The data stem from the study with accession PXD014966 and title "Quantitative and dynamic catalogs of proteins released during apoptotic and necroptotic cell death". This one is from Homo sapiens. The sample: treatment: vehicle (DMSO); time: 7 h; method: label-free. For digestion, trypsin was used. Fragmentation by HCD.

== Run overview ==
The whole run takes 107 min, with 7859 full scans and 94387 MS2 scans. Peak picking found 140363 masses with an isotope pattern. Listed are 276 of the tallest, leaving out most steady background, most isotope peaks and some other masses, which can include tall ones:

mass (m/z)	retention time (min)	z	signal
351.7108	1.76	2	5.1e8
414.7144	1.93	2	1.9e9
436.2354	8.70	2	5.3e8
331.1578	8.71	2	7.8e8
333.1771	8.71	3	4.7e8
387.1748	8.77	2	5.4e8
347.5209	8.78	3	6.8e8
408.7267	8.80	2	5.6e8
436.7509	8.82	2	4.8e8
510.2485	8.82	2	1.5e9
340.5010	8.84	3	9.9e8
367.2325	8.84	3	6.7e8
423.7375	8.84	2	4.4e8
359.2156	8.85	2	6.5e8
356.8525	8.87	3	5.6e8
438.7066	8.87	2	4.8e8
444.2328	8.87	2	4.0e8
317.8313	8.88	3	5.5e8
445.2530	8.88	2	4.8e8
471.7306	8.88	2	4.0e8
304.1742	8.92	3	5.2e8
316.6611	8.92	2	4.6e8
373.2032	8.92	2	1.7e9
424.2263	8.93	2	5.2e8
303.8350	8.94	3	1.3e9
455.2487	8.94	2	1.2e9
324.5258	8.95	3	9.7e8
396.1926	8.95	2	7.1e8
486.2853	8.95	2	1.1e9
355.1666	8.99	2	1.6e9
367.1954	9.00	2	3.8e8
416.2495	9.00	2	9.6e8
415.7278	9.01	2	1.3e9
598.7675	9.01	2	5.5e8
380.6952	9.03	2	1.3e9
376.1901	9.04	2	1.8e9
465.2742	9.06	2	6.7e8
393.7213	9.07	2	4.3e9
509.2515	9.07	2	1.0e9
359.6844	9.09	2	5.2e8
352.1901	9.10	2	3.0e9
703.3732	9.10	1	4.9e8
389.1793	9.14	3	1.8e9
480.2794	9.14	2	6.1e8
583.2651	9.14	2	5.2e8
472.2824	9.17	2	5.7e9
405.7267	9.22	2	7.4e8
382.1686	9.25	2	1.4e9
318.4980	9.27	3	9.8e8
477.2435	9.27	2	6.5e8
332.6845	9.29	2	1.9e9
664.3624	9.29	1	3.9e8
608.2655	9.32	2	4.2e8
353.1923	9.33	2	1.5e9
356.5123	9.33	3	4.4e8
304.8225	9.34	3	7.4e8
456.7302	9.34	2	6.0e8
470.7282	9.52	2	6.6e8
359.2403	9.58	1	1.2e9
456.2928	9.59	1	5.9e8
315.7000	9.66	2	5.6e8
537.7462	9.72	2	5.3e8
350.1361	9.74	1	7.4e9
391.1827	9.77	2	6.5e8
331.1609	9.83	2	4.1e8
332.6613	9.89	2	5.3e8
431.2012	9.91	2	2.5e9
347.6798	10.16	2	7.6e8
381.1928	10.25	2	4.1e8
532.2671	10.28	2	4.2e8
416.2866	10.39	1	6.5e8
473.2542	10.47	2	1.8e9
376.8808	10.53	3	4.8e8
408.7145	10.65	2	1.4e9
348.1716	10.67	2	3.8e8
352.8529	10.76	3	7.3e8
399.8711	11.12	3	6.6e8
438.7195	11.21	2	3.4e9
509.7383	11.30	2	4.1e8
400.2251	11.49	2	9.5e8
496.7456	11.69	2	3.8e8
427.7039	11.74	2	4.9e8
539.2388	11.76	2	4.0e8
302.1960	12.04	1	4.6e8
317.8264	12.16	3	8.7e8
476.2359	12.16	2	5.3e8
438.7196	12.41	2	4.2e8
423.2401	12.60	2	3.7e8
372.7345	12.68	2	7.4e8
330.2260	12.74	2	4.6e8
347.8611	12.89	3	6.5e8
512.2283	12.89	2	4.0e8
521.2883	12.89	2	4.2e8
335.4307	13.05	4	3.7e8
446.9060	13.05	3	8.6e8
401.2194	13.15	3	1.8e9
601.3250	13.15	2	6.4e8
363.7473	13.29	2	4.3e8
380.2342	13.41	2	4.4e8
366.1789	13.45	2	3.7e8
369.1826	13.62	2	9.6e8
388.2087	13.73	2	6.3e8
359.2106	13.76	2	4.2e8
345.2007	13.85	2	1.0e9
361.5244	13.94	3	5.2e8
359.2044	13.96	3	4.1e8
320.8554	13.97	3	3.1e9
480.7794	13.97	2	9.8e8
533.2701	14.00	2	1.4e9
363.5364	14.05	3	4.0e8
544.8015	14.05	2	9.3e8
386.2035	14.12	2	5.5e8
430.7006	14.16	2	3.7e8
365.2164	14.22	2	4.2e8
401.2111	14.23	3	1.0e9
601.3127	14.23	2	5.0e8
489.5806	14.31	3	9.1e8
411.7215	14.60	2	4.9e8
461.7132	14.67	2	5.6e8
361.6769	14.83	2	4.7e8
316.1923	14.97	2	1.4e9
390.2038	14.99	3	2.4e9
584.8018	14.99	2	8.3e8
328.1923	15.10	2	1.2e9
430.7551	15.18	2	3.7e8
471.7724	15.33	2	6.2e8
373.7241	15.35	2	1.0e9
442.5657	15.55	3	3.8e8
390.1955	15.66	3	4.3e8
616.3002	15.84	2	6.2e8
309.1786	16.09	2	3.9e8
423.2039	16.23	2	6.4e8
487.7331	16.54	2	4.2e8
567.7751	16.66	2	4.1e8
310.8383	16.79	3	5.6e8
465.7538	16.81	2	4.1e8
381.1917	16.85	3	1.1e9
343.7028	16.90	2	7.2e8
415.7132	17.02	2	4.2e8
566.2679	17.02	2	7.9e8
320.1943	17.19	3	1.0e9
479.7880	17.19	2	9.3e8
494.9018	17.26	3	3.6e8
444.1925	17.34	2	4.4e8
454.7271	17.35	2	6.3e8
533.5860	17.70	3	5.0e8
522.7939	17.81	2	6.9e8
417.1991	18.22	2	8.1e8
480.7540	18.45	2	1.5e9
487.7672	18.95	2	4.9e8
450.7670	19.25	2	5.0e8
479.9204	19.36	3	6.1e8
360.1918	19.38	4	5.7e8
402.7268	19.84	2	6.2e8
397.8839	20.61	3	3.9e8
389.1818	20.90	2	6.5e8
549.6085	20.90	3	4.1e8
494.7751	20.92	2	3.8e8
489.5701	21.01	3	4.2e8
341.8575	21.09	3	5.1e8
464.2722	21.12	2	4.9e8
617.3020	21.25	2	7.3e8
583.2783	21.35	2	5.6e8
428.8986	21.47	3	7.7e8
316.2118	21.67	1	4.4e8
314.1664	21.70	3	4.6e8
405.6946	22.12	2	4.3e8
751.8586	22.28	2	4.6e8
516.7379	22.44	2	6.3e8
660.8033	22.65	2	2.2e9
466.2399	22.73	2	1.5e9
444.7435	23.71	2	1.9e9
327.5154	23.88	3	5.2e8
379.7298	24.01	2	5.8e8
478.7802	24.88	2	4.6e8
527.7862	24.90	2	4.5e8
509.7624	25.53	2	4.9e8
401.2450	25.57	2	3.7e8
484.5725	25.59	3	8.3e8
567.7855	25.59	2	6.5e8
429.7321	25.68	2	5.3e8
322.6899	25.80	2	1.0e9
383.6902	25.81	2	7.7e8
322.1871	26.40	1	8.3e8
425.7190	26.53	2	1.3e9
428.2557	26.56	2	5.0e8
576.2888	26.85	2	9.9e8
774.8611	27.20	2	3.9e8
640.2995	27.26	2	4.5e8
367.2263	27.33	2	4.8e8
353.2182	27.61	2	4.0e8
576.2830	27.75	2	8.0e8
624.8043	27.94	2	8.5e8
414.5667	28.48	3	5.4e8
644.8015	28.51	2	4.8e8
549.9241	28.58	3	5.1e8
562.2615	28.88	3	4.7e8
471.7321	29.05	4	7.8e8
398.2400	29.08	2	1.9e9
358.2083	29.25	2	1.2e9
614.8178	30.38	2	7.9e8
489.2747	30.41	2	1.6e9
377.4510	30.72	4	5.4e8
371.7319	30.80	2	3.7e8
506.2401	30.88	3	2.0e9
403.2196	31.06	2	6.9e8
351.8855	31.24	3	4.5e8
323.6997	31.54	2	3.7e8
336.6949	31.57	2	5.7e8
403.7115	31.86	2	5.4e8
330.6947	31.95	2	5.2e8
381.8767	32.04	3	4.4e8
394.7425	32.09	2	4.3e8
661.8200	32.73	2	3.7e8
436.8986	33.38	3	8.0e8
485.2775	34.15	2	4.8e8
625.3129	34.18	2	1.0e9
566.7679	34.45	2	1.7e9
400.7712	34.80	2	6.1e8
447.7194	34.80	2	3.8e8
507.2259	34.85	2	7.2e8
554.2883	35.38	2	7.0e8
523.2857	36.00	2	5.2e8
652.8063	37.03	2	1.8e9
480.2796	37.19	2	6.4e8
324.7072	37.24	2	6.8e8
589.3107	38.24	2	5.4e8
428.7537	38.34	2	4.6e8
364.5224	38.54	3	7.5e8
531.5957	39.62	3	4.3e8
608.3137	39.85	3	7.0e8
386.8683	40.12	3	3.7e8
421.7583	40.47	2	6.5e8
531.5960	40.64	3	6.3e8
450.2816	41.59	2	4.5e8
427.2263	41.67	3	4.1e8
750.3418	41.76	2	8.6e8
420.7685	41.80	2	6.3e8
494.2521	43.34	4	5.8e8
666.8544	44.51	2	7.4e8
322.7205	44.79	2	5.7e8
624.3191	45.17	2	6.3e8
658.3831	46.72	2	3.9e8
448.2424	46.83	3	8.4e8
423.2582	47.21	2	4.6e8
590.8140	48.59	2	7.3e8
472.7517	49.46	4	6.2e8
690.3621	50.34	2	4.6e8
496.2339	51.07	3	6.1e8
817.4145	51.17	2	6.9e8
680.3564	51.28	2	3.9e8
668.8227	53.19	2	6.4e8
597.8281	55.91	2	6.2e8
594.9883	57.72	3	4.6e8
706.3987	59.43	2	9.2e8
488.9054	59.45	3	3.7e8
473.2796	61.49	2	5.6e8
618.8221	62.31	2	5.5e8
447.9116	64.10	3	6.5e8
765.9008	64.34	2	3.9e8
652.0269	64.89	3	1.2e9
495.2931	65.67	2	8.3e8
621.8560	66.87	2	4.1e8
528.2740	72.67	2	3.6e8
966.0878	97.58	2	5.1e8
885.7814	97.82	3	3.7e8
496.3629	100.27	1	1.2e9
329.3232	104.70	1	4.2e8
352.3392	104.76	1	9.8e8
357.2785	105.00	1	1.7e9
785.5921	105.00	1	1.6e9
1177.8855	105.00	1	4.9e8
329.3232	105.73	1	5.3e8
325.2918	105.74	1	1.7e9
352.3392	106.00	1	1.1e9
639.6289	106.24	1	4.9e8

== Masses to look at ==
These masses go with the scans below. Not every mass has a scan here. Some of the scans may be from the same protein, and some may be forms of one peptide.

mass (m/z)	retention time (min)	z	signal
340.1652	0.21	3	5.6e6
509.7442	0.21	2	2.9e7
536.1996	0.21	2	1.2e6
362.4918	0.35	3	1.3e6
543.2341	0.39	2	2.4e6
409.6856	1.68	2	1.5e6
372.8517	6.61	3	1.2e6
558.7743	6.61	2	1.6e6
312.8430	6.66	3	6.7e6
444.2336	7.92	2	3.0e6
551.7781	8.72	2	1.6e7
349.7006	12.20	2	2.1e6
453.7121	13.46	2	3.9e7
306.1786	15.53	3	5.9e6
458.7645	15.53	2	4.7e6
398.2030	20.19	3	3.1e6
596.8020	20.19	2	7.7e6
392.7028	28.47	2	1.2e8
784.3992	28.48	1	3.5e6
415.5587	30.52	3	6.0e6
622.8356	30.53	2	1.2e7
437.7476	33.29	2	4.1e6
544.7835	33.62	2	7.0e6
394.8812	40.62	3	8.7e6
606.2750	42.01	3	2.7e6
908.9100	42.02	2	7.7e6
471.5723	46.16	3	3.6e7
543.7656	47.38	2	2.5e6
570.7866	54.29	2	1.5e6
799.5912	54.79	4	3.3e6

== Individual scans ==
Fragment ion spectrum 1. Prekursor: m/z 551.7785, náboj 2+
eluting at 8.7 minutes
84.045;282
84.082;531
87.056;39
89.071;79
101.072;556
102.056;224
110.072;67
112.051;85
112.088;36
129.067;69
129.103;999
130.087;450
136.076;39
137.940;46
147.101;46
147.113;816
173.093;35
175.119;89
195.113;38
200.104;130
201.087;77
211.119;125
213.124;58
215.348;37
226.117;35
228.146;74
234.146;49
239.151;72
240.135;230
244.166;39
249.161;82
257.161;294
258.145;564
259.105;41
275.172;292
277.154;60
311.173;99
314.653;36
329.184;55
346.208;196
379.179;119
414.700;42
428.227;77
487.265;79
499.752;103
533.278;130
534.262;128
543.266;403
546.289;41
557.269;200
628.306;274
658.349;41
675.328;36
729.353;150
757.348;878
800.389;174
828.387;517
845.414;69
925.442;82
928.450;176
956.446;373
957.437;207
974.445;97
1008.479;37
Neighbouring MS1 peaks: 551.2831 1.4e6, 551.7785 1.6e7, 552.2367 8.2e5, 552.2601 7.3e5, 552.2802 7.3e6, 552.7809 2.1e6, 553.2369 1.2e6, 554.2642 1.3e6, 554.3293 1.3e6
Candidates:
1. ARAEEAEAQK (0.99)
Source protein: Plectin (PLEC, Q15149)
Labelled peaks:
y1-H2O	129.103
b7	757.348
y1	147.113
y2-NH3	258.145
imm Q	101.072
imm K-NH3	84.082
b8	828.387
y1-NH3	130.087
parent-NH3^2+	543.266
b9	956.446
y2-H2O	257.161
y2	275.172
imm E-H2O	84.045
b6	628.306
imm E	102.056
b5	557.269
y3	346.208
a9	928.450
a8	800.389
a7	729.353
AQ internal	200.104
b2-NH3	211.119
b7^2+	379.179
AE internal	201.087
b4	428.227
b2	228.146
y3-NH3	329.184
b8^2+	414.700
y5	546.289
y6	675.328
b6^2+	314.653
imm R-NH3	112.088
AE-CO internal	173.093

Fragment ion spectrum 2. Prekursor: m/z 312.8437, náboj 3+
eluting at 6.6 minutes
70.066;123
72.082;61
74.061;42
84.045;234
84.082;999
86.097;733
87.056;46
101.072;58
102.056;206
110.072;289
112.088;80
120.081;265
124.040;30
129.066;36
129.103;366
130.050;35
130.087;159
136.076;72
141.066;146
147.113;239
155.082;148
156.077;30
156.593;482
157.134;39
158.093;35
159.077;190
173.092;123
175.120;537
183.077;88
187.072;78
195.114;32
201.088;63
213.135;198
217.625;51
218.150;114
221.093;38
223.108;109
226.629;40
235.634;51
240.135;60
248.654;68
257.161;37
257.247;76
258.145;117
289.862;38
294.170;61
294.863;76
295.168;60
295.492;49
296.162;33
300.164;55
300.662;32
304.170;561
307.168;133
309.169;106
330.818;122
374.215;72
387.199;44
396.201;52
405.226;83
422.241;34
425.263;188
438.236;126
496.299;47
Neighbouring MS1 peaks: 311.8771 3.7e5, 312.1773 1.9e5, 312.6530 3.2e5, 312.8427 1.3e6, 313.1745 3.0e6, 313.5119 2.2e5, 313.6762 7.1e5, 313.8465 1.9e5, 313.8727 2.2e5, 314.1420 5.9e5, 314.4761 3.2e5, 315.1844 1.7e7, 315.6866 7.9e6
Candidates:
1. KKEEFQK (0.60)
Source protein: Protein ERGIC-53 (LMAN1, P49257), if the peptide is right
Labelled peaks:
imm K-NH3	84.082
b2^2+	129.103
imm F	120.081
y1	147.113
imm E-H2O	84.045
imm E	102.056
y1-NH3	130.087
parent-NH3^3+	307.168
b4^2+	258.145
imm Q	101.072
y6-NH3^2+	396.201
b6-NH3^2+	387.199
y1^2+	74.061
y2-H2O	257.161
y3	422.241

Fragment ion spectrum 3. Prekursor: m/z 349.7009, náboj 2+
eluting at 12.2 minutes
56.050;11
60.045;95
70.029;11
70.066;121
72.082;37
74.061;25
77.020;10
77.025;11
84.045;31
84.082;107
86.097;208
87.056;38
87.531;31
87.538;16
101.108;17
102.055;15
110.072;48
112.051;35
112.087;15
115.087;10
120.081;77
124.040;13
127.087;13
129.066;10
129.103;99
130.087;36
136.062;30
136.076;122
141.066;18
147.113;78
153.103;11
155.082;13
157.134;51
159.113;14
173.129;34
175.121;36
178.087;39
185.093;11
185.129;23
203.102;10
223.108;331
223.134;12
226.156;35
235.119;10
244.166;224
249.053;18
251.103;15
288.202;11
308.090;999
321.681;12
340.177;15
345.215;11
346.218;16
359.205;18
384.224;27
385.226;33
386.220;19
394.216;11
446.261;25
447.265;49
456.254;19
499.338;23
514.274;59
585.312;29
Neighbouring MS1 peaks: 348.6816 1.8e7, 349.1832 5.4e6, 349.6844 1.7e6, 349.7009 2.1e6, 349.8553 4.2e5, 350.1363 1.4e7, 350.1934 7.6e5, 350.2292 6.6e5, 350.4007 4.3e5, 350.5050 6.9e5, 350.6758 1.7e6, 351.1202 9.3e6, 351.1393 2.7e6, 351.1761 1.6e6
Candidates:
1. LAGAGPGR (0.80)
2. LAGPGQR (0.10)
The evidence is split between these peptides.
Source protein: Rho guanine nucleotide exchange factor 40 (ARHGEF40, Q8TER5), if the peptide is right
Labelled peaks (top candidate):
imm L/I	86.097
imm P	70.066
y6	514.274
a2	157.134
y1	175.121
y7	585.312
b2	185.129
y4	386.220
imm R-NH3	112.087

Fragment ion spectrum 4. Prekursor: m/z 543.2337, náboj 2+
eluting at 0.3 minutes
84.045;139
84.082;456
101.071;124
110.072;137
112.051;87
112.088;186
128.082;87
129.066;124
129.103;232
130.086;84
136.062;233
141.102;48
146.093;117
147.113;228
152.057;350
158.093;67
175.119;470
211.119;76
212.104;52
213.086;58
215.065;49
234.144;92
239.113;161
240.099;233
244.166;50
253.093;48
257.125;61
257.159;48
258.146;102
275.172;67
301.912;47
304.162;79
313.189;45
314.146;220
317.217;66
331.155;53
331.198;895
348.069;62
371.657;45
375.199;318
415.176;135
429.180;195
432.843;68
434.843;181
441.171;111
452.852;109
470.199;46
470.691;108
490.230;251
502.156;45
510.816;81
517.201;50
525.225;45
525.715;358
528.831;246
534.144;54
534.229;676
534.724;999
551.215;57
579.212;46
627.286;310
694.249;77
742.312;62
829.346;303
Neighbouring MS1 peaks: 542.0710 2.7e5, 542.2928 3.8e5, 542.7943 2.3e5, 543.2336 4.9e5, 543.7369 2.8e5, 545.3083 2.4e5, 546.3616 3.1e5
Candidates:
1. QQSDHDAER (0.99)
Source protein: Plectin (PLEC, Q15149)
Labelled peaks:
parent-NH3^2+	534.724
parent-H2O^2+	534.229
y1	175.119
y3	375.199
y5	627.286
y7	829.346
y4	490.230
b2-NH3	240.099
y5^2+	314.146
imm R-NH3	112.088
b2-H2O	239.113
imm E-H2O	84.045
imm H	110.072
y7^2+	415.176
a1	101.071
b4-H2O	441.171
y8-NH3^2+	470.691
y2	304.162
b6-NH3	694.249
y1-NH3	158.093
y6	742.312
b2	257.125
DH internal	253.093
b5-NH3	579.212
y8-H2O^2+	470.199
y6^2+	371.657

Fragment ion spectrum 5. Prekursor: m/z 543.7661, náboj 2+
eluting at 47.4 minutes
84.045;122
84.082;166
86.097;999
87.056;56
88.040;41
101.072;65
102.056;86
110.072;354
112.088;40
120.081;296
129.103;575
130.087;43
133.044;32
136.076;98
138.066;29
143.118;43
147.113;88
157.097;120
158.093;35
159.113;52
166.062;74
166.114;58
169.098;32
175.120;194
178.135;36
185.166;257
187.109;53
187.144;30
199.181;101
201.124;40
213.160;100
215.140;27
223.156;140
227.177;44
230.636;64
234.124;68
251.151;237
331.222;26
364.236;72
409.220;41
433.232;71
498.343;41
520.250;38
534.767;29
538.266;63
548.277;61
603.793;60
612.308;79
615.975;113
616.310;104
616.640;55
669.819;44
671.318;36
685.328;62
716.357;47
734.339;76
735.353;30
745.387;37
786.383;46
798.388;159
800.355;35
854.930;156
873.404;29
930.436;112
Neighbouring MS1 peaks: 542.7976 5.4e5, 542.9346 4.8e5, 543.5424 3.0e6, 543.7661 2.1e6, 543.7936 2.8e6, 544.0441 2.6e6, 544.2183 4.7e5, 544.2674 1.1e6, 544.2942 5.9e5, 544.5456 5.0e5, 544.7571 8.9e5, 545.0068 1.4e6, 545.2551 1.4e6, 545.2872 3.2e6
Candidates:
1. GVGSTFESFR (0.99)
Source protein: PHD and RING finger domain-containing protein 1 (PHRF1, Q9P1Y6)
Labelled peaks:
a2	129.103
imm F	120.081
y1	175.120
imm E-H2O	84.045
b2	157.097
y8	930.436
imm E	102.056
y4	538.266
y5	685.328
y6	786.383
y3	409.220
imm R-NH3	112.088
y4-H2O	520.250
y1-NH3	158.093
parent-H2O^2+	534.767
y7	873.404

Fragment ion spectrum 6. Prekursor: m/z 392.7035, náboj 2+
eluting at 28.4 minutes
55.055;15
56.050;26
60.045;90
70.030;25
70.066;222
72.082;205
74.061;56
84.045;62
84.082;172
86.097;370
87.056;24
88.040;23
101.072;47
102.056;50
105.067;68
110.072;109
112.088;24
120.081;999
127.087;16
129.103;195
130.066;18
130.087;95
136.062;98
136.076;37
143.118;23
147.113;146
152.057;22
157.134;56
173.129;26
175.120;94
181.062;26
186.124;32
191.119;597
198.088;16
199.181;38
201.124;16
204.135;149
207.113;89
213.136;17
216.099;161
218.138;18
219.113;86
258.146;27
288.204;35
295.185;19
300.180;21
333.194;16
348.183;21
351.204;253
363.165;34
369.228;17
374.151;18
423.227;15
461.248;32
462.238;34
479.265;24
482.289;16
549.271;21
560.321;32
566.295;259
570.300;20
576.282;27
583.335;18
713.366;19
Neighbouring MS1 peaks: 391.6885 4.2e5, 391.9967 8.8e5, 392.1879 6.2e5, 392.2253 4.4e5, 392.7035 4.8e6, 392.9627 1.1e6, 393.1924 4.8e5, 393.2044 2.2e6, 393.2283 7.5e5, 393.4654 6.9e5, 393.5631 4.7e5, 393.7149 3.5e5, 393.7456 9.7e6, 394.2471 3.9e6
Candidates:
1. AFSQFGK (0.99)
Source protein: Heterogeneous nuclear ribonucleoprotein Q (SYNCRIP, O60506)
Labelled peaks:
imm F	120.081
a2	191.119
y5	566.295
y3	351.204
y1-H2O	129.103
imm K-NH3	84.082
SQ internal	216.099
y2	204.135
y1	147.113
y1-NH3	130.087
imm S	60.045
b2	219.113
imm Q-NH3	84.045
imm Q	101.072
y4-NH3	462.238
FSQ internal	363.165
y2-H2O	186.124
y4	479.265
y6-H2O^2+	348.183
y5-NH3	549.271
y6	713.366
SQ-H2O internal	198.088
y3-H2O	333.194

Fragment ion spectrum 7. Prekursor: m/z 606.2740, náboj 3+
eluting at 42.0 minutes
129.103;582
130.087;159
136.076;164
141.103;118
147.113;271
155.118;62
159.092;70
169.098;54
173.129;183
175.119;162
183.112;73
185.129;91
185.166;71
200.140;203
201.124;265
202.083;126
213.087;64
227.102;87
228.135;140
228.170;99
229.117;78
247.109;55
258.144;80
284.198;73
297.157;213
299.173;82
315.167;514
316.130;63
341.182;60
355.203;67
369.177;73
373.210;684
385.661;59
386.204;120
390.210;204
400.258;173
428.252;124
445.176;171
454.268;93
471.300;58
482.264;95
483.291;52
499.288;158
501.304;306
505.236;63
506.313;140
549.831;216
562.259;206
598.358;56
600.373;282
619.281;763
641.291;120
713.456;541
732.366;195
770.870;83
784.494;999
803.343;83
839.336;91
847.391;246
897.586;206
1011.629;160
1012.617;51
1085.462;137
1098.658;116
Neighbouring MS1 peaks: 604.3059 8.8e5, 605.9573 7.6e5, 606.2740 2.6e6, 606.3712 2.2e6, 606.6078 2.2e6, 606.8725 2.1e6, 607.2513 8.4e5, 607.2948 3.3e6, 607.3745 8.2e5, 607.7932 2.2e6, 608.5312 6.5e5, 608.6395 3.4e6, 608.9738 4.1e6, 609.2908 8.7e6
Candidates:
1. PAM[+15.9949]EPGNGSLDLGGDSAGR (0.99)
Source protein: Heterogeneous nuclear ribonucleoprotein U (HNRNPU, Q00839)
Labelled peaks:
y7	619.281
y9	847.391
y6	562.259
y4	390.210
y8	732.366
b4	445.176
y1	175.119
LGG internal	228.135
b11	1085.462
a2	141.103
b9-H2O	839.336
GSL internal	258.144
b3	316.130
y5	505.236
b2	169.098

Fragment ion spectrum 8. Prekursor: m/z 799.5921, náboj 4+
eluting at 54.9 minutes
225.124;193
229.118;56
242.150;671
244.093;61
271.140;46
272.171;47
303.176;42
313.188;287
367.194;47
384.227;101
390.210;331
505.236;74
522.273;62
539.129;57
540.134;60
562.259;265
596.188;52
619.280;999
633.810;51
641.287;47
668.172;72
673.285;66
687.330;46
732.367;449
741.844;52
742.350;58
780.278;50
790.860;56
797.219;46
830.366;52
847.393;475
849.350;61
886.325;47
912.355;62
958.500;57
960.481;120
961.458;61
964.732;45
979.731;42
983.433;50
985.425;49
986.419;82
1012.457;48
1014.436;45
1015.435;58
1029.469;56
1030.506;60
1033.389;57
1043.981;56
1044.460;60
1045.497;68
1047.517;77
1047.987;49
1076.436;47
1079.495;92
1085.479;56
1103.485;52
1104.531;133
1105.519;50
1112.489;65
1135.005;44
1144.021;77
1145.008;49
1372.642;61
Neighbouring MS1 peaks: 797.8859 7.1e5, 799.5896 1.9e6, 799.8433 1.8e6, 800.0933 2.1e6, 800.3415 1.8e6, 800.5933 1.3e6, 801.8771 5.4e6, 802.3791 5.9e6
Compared with scan 7, this peptide measures about 1378.54 Da heavier. Recurring here: scan 7's y4, y5, y6, y7, y8 and y9.
Candidates:
1. LQAALDDEEAGGRPAM[+15.9949]EPGNGSLDLGGDSAGR with an iron(III) ion in place of three protons (+52.911 Da) (unlocalised) (0.90)
Source protein: Heterogeneous nuclear ribonucleoprotein U (HNRNPU, Q00839)
Labelled peaks:
y7	619.280
b2	242.150
y9	847.393
y8	732.367
y4	390.210
b3	313.188
y6	562.259
b2-NH3	225.124
y12	1104.531
y10	960.481
b4	384.227
y23^2+	1079.495
y24^2+	1144.021
y11	1047.517
y5	505.236
b17^2+	912.355
y15	1372.642
y16-H2O^2+	742.350
LD internal	229.118
y22^2+	1043.981
y9-NH3	830.366
b7	780.278
y30^3+	985.425
b4-NH3	367.194
QAA internal	271.140
y24-H2O^2+	1135.005
y3	303.176

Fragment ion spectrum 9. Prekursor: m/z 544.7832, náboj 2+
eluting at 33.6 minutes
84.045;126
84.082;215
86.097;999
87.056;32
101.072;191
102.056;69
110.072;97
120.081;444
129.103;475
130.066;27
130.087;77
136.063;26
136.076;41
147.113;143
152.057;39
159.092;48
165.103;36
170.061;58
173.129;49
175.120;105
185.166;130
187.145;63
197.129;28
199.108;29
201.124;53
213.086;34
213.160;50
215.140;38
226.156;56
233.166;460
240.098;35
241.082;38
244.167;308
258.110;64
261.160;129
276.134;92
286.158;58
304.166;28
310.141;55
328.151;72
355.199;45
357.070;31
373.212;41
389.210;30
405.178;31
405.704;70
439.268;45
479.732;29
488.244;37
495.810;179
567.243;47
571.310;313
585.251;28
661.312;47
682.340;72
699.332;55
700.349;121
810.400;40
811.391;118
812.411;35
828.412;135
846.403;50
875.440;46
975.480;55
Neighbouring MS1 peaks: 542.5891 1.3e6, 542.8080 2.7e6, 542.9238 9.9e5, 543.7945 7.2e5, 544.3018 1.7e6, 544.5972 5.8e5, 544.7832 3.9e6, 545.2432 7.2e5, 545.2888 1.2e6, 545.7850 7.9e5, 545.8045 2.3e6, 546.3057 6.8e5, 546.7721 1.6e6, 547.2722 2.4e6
Candidates:
1. IFQEPTEPK (0.99)
Source protein: Ribonucleoside-diphosphate reductase subunit M2 (RRM2, P31350)
Labelled peaks:
imm L/I	86.097
y1-H2O	129.103
a2	233.166
imm F	120.081
y5	571.310
y2	244.167
imm K-NH3	84.082
imm Q	101.072
y1	147.113
y7	828.412
b2	261.160
imm E-H2O	84.045
y6	700.349
y7-NH3	811.391
FQ internal	276.134
y1-NH3	130.087
EPT internal	328.151
y6-H2O	682.340
y7-H2O^2+	405.704
imm E	102.056
QE internal	258.110
y5^2+	286.158
y2-H2O	226.156
b6-NH3	699.332
EPT-H2O internal	310.141
y8	975.480
y3-H2O	355.199
y3	373.212
y7-H2O	810.400
y8^2+	488.244
QE-H2O internal	240.098
FQE internal	405.178
PT internal	199.108
y8-NH3^2+	479.732

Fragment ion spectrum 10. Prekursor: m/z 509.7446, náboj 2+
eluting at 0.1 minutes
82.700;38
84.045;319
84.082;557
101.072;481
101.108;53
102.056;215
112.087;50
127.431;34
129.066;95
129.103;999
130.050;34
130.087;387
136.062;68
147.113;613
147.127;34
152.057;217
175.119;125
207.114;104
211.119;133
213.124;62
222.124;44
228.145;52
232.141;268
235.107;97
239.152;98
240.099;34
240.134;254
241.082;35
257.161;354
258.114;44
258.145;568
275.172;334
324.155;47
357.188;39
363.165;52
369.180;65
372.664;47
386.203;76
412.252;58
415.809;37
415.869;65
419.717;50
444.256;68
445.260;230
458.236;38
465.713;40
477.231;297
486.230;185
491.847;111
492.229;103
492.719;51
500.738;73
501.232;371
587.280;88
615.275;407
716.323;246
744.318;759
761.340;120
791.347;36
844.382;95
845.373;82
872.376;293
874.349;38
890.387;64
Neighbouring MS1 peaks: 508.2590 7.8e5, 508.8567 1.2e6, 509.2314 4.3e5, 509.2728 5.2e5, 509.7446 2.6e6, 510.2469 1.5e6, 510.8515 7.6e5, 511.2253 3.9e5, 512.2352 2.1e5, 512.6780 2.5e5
Candidates:
1. AREEEEQK (0.99)
Source protein: 28 kDa heat- and acid-stable phosphoprotein (PDAP1, Q13442)
Labelled peaks:
y1-H2O	129.103
b6	744.318
y1	147.113
y2-NH3	258.145
imm K-NH3	84.082
imm Q	101.072
b5	615.275
y1-NH3	130.087
parent-NH3^2+	501.232
y2-H2O	257.161
y2	275.172
imm E-H2O	84.045
b7	872.376
a6	716.323
imm E	102.056
b4	486.230
b2-NH3	211.119
b4-NH3^2+	235.107
a7	844.382
a5	587.280
y3-H2O	386.203
parent-H2O^2+	500.738
imm K	101.108
b2	228.145
imm R-NH3	112.087
b6^2+	372.664
y7-NH3^2+	465.713
b3	357.188
a4	458.236
y6	791.347

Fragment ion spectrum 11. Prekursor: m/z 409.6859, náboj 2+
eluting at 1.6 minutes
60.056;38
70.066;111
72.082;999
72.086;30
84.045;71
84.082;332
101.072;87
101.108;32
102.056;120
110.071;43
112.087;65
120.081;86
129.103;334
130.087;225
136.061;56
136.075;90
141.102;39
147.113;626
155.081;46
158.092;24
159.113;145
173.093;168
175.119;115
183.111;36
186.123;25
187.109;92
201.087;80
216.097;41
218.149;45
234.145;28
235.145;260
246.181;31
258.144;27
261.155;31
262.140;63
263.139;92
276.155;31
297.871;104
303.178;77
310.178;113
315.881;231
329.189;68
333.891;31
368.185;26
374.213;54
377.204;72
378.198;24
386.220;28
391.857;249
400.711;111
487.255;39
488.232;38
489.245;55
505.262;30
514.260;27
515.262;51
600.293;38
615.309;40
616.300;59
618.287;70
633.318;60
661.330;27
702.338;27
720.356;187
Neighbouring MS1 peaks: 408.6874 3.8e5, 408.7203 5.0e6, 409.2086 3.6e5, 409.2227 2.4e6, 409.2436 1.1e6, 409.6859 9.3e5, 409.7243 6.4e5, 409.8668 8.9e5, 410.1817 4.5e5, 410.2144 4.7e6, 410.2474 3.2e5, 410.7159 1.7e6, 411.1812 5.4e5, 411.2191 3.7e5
Candidates:
1. AEEDAQR (0.85)
Source protein: Plectin (PLEC, Q15149)
Labelled peaks:
a2	173.093
imm E	102.056
y1	175.119
imm Q	101.072
b2	201.087
y2	303.178
imm E-H2O	84.045
y5	618.287
imm R-NH3	112.087
y4	489.245
y3	374.213
y1-NH3	158.092
Apparently also in the isolation window: VSQQTEK (2+, m/z 410.21): y1 147.113, b2 187.109, y2 276.155, y3 377.204, y4 505.262, y5 633.318, y6 720.356

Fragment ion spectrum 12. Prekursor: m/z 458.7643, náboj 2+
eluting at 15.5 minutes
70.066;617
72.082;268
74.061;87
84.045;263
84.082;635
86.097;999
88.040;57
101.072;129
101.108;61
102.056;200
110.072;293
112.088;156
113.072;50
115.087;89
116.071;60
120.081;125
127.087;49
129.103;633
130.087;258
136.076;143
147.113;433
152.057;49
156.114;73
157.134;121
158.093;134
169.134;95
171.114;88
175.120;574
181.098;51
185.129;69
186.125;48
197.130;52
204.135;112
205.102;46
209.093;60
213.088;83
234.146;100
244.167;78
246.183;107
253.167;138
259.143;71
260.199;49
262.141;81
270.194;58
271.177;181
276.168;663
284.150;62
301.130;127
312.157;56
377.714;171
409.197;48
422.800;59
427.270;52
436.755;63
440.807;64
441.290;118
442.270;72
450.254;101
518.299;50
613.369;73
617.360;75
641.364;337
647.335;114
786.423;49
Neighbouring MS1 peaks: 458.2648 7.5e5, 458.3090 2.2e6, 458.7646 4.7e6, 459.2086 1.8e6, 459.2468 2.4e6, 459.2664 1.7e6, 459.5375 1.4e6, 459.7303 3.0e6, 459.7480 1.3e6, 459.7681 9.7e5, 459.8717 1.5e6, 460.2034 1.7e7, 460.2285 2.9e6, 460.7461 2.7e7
Candidates:
1. IRELETR (0.95)
Source protein: Unconventional myosin-XVIIIa (MYO18A, Q92614)
Labelled peaks:
imm L/I	86.097
y2	276.168
y1	175.120
b5	641.364
imm E-H2O	84.045
imm E	102.056
imm R-NH3	112.088
b2-NH3	253.167
y1-NH3	158.093
y5	647.335
parent-NH3^2+	450.254
imm T	74.061
a5	613.369
y2-NH3	259.143
b2	270.194
y4	518.299

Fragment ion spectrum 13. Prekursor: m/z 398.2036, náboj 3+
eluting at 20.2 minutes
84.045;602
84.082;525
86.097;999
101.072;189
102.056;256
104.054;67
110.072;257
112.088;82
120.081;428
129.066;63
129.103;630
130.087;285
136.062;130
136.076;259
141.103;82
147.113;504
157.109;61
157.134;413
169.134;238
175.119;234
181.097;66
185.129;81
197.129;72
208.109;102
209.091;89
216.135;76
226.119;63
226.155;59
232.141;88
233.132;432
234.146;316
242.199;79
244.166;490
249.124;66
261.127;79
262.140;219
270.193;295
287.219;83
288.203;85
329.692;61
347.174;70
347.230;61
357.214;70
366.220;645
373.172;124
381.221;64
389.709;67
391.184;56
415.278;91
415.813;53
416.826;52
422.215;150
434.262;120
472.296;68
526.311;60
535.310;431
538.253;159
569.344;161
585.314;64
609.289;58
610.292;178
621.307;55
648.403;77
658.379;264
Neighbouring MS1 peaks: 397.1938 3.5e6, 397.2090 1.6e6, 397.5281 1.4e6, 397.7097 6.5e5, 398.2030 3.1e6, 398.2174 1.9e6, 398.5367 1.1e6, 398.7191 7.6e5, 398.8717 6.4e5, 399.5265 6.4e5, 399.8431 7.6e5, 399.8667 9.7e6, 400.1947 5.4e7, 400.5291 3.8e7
Candidates:
1. RLQQEFEDK (0.99)
Source protein: Unconventional myosin-XVIIIa (MYO18A, Q92614)
Labelled peaks:
imm L/I	86.097
y1-H2O	129.103
imm E-H2O	84.045
imm K-NH3	84.082
y1	147.113
imm F	120.081
b2	270.193
y1-NH3	130.087
imm E	102.056
y2	262.140
imm Q	101.072
y4	538.253
y3-H2O	373.172
imm R-NH3	112.088
a2	242.199
b4	526.311
y3	391.184

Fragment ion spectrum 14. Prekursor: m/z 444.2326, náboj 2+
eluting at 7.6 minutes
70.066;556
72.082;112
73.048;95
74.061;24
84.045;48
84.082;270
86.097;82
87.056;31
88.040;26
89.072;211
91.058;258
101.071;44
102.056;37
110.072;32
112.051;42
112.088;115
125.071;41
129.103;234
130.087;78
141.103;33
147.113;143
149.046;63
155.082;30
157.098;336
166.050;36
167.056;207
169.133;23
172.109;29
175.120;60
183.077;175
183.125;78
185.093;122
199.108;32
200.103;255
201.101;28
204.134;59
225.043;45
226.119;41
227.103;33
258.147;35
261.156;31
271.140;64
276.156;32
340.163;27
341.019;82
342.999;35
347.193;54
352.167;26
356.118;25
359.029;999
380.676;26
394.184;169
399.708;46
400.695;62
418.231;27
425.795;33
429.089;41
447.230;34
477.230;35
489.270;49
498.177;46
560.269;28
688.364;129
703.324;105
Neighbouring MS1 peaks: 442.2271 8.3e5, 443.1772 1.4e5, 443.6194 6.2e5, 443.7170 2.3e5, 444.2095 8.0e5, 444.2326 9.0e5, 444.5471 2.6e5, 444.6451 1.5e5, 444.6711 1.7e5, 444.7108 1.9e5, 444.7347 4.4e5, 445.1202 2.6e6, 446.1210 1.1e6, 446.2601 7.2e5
Candidates:
1. AQAQAAAEK (0.99)
Source protein: Plectin (PLEC, Q15149)
Labelled peaks:
imm K-NH3	84.082
b2	200.103
y1-H2O	129.103
b2-NH3	183.077
y1	147.113
y7	688.364
y1-NH3	130.087
b3	271.140
y3	347.193
y5	489.270
imm E-H2O	84.045
y8-H2O^2+	399.708
imm Q	101.071
imm E	102.056
y2-H2O	258.147
y2	276.156
a2	172.109
y4	418.231

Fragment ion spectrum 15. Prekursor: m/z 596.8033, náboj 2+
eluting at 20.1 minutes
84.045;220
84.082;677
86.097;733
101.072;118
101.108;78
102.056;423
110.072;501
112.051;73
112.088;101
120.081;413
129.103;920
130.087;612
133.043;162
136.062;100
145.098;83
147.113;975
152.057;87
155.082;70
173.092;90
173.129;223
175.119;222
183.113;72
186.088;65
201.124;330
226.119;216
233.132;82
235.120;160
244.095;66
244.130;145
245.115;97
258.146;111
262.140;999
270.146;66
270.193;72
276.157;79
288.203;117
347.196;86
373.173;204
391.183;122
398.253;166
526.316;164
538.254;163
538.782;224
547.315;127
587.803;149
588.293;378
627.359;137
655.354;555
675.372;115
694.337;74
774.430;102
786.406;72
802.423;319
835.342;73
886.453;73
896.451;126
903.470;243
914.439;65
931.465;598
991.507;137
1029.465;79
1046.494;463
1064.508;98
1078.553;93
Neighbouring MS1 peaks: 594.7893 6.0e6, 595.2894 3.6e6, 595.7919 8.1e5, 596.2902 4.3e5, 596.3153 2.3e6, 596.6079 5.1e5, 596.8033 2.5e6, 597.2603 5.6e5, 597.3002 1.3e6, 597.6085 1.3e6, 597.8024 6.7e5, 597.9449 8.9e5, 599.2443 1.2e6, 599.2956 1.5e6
The same neutral mass as scan 13, at another charge and at about the same time. Recurring here: that scan's b2, b4, y1, y2, y3 and y4.
Candidates:
1. RLQQEFEDK (0.99)
Source protein: Unconventional myosin-XVIIIa (MYO18A, Q92614)
Labelled peaks:
y2	262.140
y1	147.113
y1-H2O	129.103
imm L/I	86.097
imm K-NH3	84.082
y1-NH3	130.087
b7	931.465
b5	655.354
b8	1046.494
imm E	102.056
imm F	120.081
parent-NH3^2+	588.293
b6	802.423
a7	903.470
imm E-H2O	84.045
y3-H2O	373.173
b3	398.253
b4	526.316
y4	538.254
parent-H2O^2+	587.803
y2-H2O	244.130
a5	627.359
y3	391.183
imm Q	101.072
a6	774.430
imm R-NH3	112.088
y2-NH3	245.115
b8-NH3	1029.465
imm K	101.108
b2	270.193
b7-NH3	914.439

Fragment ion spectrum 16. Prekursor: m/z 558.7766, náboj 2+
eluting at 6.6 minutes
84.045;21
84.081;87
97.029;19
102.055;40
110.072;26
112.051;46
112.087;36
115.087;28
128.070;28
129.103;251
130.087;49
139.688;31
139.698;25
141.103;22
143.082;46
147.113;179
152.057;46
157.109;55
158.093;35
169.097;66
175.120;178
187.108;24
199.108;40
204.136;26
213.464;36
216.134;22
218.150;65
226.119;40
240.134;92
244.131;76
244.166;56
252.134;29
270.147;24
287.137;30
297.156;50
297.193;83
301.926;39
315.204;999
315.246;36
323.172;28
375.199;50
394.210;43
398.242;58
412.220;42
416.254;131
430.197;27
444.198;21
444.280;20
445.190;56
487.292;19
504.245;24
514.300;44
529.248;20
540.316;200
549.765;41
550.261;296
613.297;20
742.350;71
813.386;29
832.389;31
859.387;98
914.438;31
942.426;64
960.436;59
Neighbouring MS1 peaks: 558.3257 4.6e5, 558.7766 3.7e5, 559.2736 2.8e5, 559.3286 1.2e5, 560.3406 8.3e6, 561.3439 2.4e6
Candidates:
1. RQAQEEAER (0.90)
Source protein: Plectin (PLEC, Q15149)
Labelled peaks:
parent-NH3^2+	550.261
y1	175.120
b6	742.350
b8	942.426
y8	960.436
y1-H2O	157.109
y3	375.199
parent-H2O^2+	549.765
imm E	102.055
imm R-NH3	112.087
y1-NH3	158.093
a8	914.438
y7	832.389
y2-NH3	287.137
b7	813.386
y4	504.245
imm E-H2O	84.045
b5	613.297

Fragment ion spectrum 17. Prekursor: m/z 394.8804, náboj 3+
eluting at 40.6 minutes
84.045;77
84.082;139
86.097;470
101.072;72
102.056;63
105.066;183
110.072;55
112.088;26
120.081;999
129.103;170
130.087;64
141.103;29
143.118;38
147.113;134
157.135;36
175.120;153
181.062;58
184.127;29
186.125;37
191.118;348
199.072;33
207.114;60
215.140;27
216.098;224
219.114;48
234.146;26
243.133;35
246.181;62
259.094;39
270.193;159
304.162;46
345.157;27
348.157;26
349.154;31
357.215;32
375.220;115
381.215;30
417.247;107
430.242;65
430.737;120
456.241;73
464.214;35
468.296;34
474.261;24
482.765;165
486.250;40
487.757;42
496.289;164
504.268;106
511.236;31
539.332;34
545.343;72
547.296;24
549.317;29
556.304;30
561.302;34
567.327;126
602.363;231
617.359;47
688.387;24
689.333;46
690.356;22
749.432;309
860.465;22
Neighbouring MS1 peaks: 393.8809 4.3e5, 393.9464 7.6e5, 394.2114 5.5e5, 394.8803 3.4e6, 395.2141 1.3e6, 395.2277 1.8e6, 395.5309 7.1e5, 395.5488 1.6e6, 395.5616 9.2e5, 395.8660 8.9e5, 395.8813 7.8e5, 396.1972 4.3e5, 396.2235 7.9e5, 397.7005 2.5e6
Compared with scan 6, the neutral mass is about 398.23 Da heavier. Recurring here: that scan's b2. Moved by the same mass: that scan's y1 to 545.343 (y4 here), y2 to 602.363 (y5 here), y3 to 749.432 (y6 here).
Candidates:
1. AFSQFGKLER (0.99)
Source protein: Heterogeneous nuclear ribonucleoprotein Q (SYNCRIP, O60506)
Labelled peaks:
imm F	120.081
imm L/I	86.097
a2	191.118
y6	749.432
y5	602.363
SQ internal	216.098
y8^2+	482.765
y1	175.120
imm K-NH3	84.082
y7-NH3^2+	430.737
y6^2+	375.220
y3	417.247
imm E-H2O	84.045
y4	545.343
imm Q	101.072
y7-H2O^2+	430.242
imm E	102.056
b2	219.114
y2	304.162
GK internal	186.125
LE internal	243.133
y9^2+	556.304
LE-CO internal	215.140
imm R-NH3	112.088
y9-H2O^2+	547.296
y7-NH3	860.465
Apparently also in the isolation window: RLPEAIEEVK (3+, m/z 395.23): y1 147.113, y2 246.181, b2 270.193, b4 496.289, y4 504.268, b5 567.327, y6 688.387

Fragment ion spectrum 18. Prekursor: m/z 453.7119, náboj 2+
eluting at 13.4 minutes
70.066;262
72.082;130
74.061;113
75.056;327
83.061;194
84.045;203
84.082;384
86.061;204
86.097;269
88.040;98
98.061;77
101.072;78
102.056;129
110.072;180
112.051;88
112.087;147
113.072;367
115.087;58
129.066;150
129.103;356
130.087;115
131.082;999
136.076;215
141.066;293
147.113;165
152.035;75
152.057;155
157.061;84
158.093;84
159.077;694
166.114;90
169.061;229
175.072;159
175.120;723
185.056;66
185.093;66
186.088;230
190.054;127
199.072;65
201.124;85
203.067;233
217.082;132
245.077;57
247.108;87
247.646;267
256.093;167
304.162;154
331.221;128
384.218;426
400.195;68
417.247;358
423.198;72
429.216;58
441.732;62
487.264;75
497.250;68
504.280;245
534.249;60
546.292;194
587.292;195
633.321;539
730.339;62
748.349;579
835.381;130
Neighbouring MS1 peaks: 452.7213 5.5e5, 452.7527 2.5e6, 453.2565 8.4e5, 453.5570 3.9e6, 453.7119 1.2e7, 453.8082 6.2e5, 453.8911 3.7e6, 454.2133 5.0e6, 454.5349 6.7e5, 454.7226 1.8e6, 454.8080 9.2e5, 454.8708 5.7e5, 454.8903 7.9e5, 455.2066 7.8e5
Candidates:
1. ASDSELER (0.99)
Source protein: Plectin (PLEC, Q15149)
Labelled peaks:
a2	131.082
y1	175.120
b2	159.077
y6	748.349
y5	633.321
y3	417.247
b2-H2O	141.066
imm L/I	86.097
SD internal	203.067
imm E-H2O	84.045
y4	546.292
b3-H2O	256.093
SD-CO internal	175.072
y2	304.162
imm R-NH3	112.087
SE internal	217.082
y7	835.381
imm E	102.056
imm D	88.040
y1-NH3	158.093
SD-H2O internal	185.056
SE-H2O internal	199.072
y6-H2O	730.339

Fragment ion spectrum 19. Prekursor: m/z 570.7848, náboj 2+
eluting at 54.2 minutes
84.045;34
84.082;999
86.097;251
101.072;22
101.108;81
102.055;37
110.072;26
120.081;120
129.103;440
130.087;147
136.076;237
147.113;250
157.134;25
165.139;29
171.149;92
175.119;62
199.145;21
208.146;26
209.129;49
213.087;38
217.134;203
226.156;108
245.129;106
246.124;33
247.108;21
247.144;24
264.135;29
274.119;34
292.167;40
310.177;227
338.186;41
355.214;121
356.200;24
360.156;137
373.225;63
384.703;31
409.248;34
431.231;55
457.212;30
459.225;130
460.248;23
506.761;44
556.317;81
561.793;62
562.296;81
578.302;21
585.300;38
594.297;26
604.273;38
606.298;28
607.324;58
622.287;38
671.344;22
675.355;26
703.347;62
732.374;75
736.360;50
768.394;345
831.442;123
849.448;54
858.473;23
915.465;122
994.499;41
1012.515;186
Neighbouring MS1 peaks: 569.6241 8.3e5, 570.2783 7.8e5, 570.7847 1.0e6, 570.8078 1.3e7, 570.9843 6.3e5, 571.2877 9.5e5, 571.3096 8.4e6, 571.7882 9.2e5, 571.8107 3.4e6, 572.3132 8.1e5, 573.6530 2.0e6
Candidates:
1. QYIEFVADR (0.90)
Source protein: Ribonucleoside-diphosphate reductase subunit M2 (RRM2, P31350) (or a close relative)
Labelled peaks:
imm L/I	86.097
imm Y	136.076
y8	1012.515
y7-H2O	831.442
imm F	120.081
parent-H2O^2+ isotope	562.296
y1	175.119
parent-H2O^2+	561.793
y5	607.324
y7	849.448
y6	736.360
y8^2+	506.761
y8-H2O	994.499
imm E	102.055
imm E-H2O	84.045
b2-H2O	274.119
a2	264.135
y4	460.248
a1	101.072
Apparently also in the isolation window: KPFPDFVYK (2+, m/z 570.81): y1 147.113, b2 226.156, y2 310.177, b3 373.225, y3 409.248, y4 556.317, b5 585.300, y5 671.344, b6 732.374, y6 768.394, y7 915.465

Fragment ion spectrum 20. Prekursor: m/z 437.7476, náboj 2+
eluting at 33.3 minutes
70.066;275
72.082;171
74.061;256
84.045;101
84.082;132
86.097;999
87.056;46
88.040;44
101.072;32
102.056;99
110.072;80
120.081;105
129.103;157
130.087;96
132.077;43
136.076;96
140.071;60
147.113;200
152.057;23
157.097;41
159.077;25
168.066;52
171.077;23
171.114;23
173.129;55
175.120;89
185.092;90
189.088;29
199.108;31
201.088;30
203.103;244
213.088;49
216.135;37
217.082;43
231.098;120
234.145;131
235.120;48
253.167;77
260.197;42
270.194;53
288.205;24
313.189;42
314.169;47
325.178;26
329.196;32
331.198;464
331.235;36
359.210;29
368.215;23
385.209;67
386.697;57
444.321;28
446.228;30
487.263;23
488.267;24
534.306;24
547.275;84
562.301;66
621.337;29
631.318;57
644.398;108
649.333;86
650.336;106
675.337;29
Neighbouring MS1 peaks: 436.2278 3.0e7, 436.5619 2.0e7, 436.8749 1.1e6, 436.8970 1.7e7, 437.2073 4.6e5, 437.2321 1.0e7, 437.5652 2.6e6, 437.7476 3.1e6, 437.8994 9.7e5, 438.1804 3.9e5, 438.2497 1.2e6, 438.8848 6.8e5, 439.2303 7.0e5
Candidates:
1. TEAEIALK (0.99)
Source protein: Plectin (PLEC, Q15149)
Labelled peaks:
imm L/I	86.097
a1	74.061
a2	203.103
y1	147.113
y1-H2O	129.103
imm K-NH3	84.082
b2	231.098
y6	644.398
imm E-H2O	84.045
imm E	102.056
y1-NH3	130.087
AEIA internal	385.209
b2-H2O	213.088
AEI internal	314.169
y2	260.197
y3	331.235
y4	444.321
Apparently also in the isolation window: IRYESLTDPSK (3+, m/z 436.90): y2 234.145, b2 270.194, y3 331.198, y4 446.228, y5 547.275, b4 562.301, b5 649.333

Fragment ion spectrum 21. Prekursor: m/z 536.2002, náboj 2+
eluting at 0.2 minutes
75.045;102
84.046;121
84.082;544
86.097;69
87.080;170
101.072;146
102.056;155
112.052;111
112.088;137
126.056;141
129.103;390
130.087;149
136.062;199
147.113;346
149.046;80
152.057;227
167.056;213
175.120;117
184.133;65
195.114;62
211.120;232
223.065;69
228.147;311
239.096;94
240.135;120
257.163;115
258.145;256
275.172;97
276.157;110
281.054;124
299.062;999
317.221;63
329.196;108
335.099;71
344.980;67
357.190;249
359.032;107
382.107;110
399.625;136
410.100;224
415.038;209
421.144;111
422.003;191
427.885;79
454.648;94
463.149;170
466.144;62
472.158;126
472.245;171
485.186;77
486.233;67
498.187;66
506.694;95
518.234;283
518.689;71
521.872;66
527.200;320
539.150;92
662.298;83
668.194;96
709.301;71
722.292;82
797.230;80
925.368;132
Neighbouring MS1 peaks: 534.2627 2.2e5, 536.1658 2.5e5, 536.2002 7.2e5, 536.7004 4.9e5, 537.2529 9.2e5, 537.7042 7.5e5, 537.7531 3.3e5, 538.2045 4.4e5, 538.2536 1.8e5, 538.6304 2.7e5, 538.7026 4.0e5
Compared with scan 10, the neutral mass is about 52.91 Da heavier. The peaks in common include that scan's b2, y1 and y2. Shifted by that mass: scan 10's b3 to 410.100, b4 to 539.150, b5 to 668.194, b6 to 797.230.
Candidates:
1. AREEEEQK with an iron(III) ion in place of three protons (+52.911 Da); the site is not settled (0.90)
Source protein: 28 kDa heat- and acid-stable phosphoprotein (PDAP1, Q13442)
Labelled peaks:
imm K-NH3	84.082
y1-H2O	129.103
y1	147.113
parent-H2O^2+	527.200
b2	228.147
y2-NH3	258.145
b2-NH3	211.120
b3	410.100
b7^2+	463.149
imm E	102.056
y1-NH3	130.087
imm Q	101.072
imm R-NH3	112.088
imm E-H2O	84.046
y2-H2O	257.163
a3	382.107
y2	275.172
b5	668.194
b4	539.150
y5	662.298
b6	797.230

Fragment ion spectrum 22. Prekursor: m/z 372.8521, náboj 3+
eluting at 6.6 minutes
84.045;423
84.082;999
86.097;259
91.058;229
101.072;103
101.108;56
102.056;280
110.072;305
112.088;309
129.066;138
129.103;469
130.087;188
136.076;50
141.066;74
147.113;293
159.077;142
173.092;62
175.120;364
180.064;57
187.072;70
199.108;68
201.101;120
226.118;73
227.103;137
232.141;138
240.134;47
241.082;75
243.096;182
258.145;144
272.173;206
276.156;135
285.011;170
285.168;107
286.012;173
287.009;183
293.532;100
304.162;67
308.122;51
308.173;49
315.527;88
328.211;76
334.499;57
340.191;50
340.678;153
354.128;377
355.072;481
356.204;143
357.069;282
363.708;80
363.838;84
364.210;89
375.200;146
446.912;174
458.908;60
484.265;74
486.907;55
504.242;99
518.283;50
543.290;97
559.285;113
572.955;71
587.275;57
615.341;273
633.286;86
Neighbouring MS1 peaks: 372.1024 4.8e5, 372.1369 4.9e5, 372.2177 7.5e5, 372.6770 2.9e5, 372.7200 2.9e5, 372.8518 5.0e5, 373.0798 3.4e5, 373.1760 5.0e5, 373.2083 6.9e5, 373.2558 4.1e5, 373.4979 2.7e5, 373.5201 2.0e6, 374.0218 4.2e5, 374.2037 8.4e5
Same neutral mass as scan 16, at another charge and at about the same time. The peaks in common include scan 16's y1, y3 and y4.
Candidates:
1. RQAQEEAER (0.90)
Source protein: Plectin (PLEC, Q15149)
Labelled peaks:
imm E-H2O	84.045
y1	175.120
imm R-NH3	112.088
imm E	102.056
y3	375.200
b3	356.204
b2	285.168
imm Q	101.072
y4	504.242
y5	633.286
a3	328.211
b4	484.265
y2	304.162

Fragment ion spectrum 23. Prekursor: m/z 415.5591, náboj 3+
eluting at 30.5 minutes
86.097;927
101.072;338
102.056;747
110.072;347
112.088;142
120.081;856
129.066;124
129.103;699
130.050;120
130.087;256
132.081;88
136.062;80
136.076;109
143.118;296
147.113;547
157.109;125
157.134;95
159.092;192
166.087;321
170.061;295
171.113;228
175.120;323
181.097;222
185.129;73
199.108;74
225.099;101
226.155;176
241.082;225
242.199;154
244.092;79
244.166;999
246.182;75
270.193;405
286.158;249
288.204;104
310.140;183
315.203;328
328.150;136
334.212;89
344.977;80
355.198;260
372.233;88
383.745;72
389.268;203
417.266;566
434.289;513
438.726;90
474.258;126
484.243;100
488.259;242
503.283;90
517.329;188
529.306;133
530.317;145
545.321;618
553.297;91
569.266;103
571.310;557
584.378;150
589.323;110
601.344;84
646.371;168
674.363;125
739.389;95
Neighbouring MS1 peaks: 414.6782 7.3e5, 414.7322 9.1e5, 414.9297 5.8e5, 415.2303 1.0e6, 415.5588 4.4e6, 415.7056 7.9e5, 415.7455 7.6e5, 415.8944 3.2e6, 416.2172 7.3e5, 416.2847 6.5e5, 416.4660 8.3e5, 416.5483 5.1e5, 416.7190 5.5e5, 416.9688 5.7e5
Relative to scan 9, this peptide measures about 156.10 Da heavier. Shared peaks include scan 9's y1, y2, y5 and y5^2+. Moved by the same mass: that scan's b2 to 417.266 (b3 here).
Candidates:
1. RIFQEPTEPK (0.99)
Source protein: Ribonucleoside-diphosphate reductase subunit M2 (RRM2, P31350)
Labelled peaks:
y2	244.166
imm L/I	86.097
imm F	120.081
imm E	102.056
y1-H2O	129.103
b4	545.321
b3	417.266
y5	571.310
y1	147.113
b2	270.193
imm Q	101.072
y3-H2O	355.198
y1-NH3	130.087
y5^2+	286.158
PT-CO internal	171.113
PT-H2O internal	181.097
a3	389.268
a4	517.329
EPT-H2O internal	310.140
y2-H2O	226.155
a5	646.371
a2	242.199
imm R-NH3	112.088
EPT internal	328.150
y4	474.258
b5	674.363
y5-H2O	553.297
PT internal	199.108

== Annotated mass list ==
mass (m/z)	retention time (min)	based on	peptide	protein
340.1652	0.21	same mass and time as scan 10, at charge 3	AREEEEQK	PDAP1
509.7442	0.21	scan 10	AREEEEQK	PDAP1
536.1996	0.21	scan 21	AREEEEQK, carrying an iron(III) ion in place of three protons (+52.911 Da) at an undetermined site	PDAP1
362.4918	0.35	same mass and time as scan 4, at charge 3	QQSDHDAER	PLEC
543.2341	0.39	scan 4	QQSDHDAER	PLEC
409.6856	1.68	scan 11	AEEDAQR	PLEC
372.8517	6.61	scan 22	RQAQEEAER	PLEC
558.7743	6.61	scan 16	RQAQEEAER	PLEC
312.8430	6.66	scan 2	KKEEFQK (uncertain)	LMAN1, if the peptide is right
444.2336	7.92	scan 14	AQAQAAAEK	PLEC
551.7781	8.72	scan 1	ARAEEAEAQK	PLEC
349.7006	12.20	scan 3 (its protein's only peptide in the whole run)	LAGAGPGR (uncertain)	ARHGEF40, if the peptide is right (rests on one peptide)
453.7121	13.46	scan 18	ASDSELER	PLEC
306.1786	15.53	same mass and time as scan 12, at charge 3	IRELETR	MYO18A
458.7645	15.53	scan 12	IRELETR	MYO18A
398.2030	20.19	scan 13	RLQQEFEDK	MYO18A
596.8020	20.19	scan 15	RLQQEFEDK	MYO18A
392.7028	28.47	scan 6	AFSQFGK	SYNCRIP
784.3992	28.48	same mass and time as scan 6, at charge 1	AFSQFGK	SYNCRIP
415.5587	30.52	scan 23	RIFQEPTEPK	RRM2
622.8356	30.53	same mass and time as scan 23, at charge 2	RIFQEPTEPK	RRM2
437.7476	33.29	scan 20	TEAEIALK	PLEC
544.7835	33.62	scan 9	IFQEPTEPK	RRM2
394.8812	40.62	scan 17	AFSQFGKLER	SYNCRIP
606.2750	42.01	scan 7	PAM[+15.9949]EPGNGSLDLGGDSAGR	HNRNPU
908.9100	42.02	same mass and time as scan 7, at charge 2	PAM[+15.9949]EPGNGSLDLGGDSAGR	HNRNPU
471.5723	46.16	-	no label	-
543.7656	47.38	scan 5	GVGSTFESFR	PHRF1
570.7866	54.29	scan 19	QYIEFVADR	RRM2 (or a close relative)
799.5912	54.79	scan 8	LQAALDDEEAGGRPAM[+15.9949]EPGNGSLDLGGDSAGR + an iron(III) ion in place of three protons (+52.911 Da) (site open)	HNRNPU

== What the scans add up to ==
- Scans 1, 4, 11, 14, 16, 18, 20 and 22: 7 peptides of Plectin (PLEC, Q15149). These scans cover residues 1617-1635, 1987-1994, 2038-2045, 2266-2274, 2536-2542 and 2576-2584 of its 4684 residues.
- Scans 6 and 17: 2 peptides of Heterogeneous nuclear ribonucleoprotein Q (SYNCRIP, O60506). These scans cover residues 357-366 of its 623 residues.
- Scans 7 and 8: 2 peptides of Heterogeneous nuclear ribonucleoprotein U (HNRNPU, Q00839). These scans cover residues 38-69 of its 825 residues.
- Scans 9, 19 and 23: 3 peptides of Ribonucleoside-diphosphate reductase subunit M2 (RRM2, P31350). These scans cover residues 50-59 and 322-330 of its 389 residues. 1 of the peptides could also come from a close relative.
- Scans 12, 13 and 15: 2 peptides of Unconventional myosin-XVIIIa (MYO18A, Q92614). These scans cover residues 1388-1396 and 1824-1830 of its 2054 residues.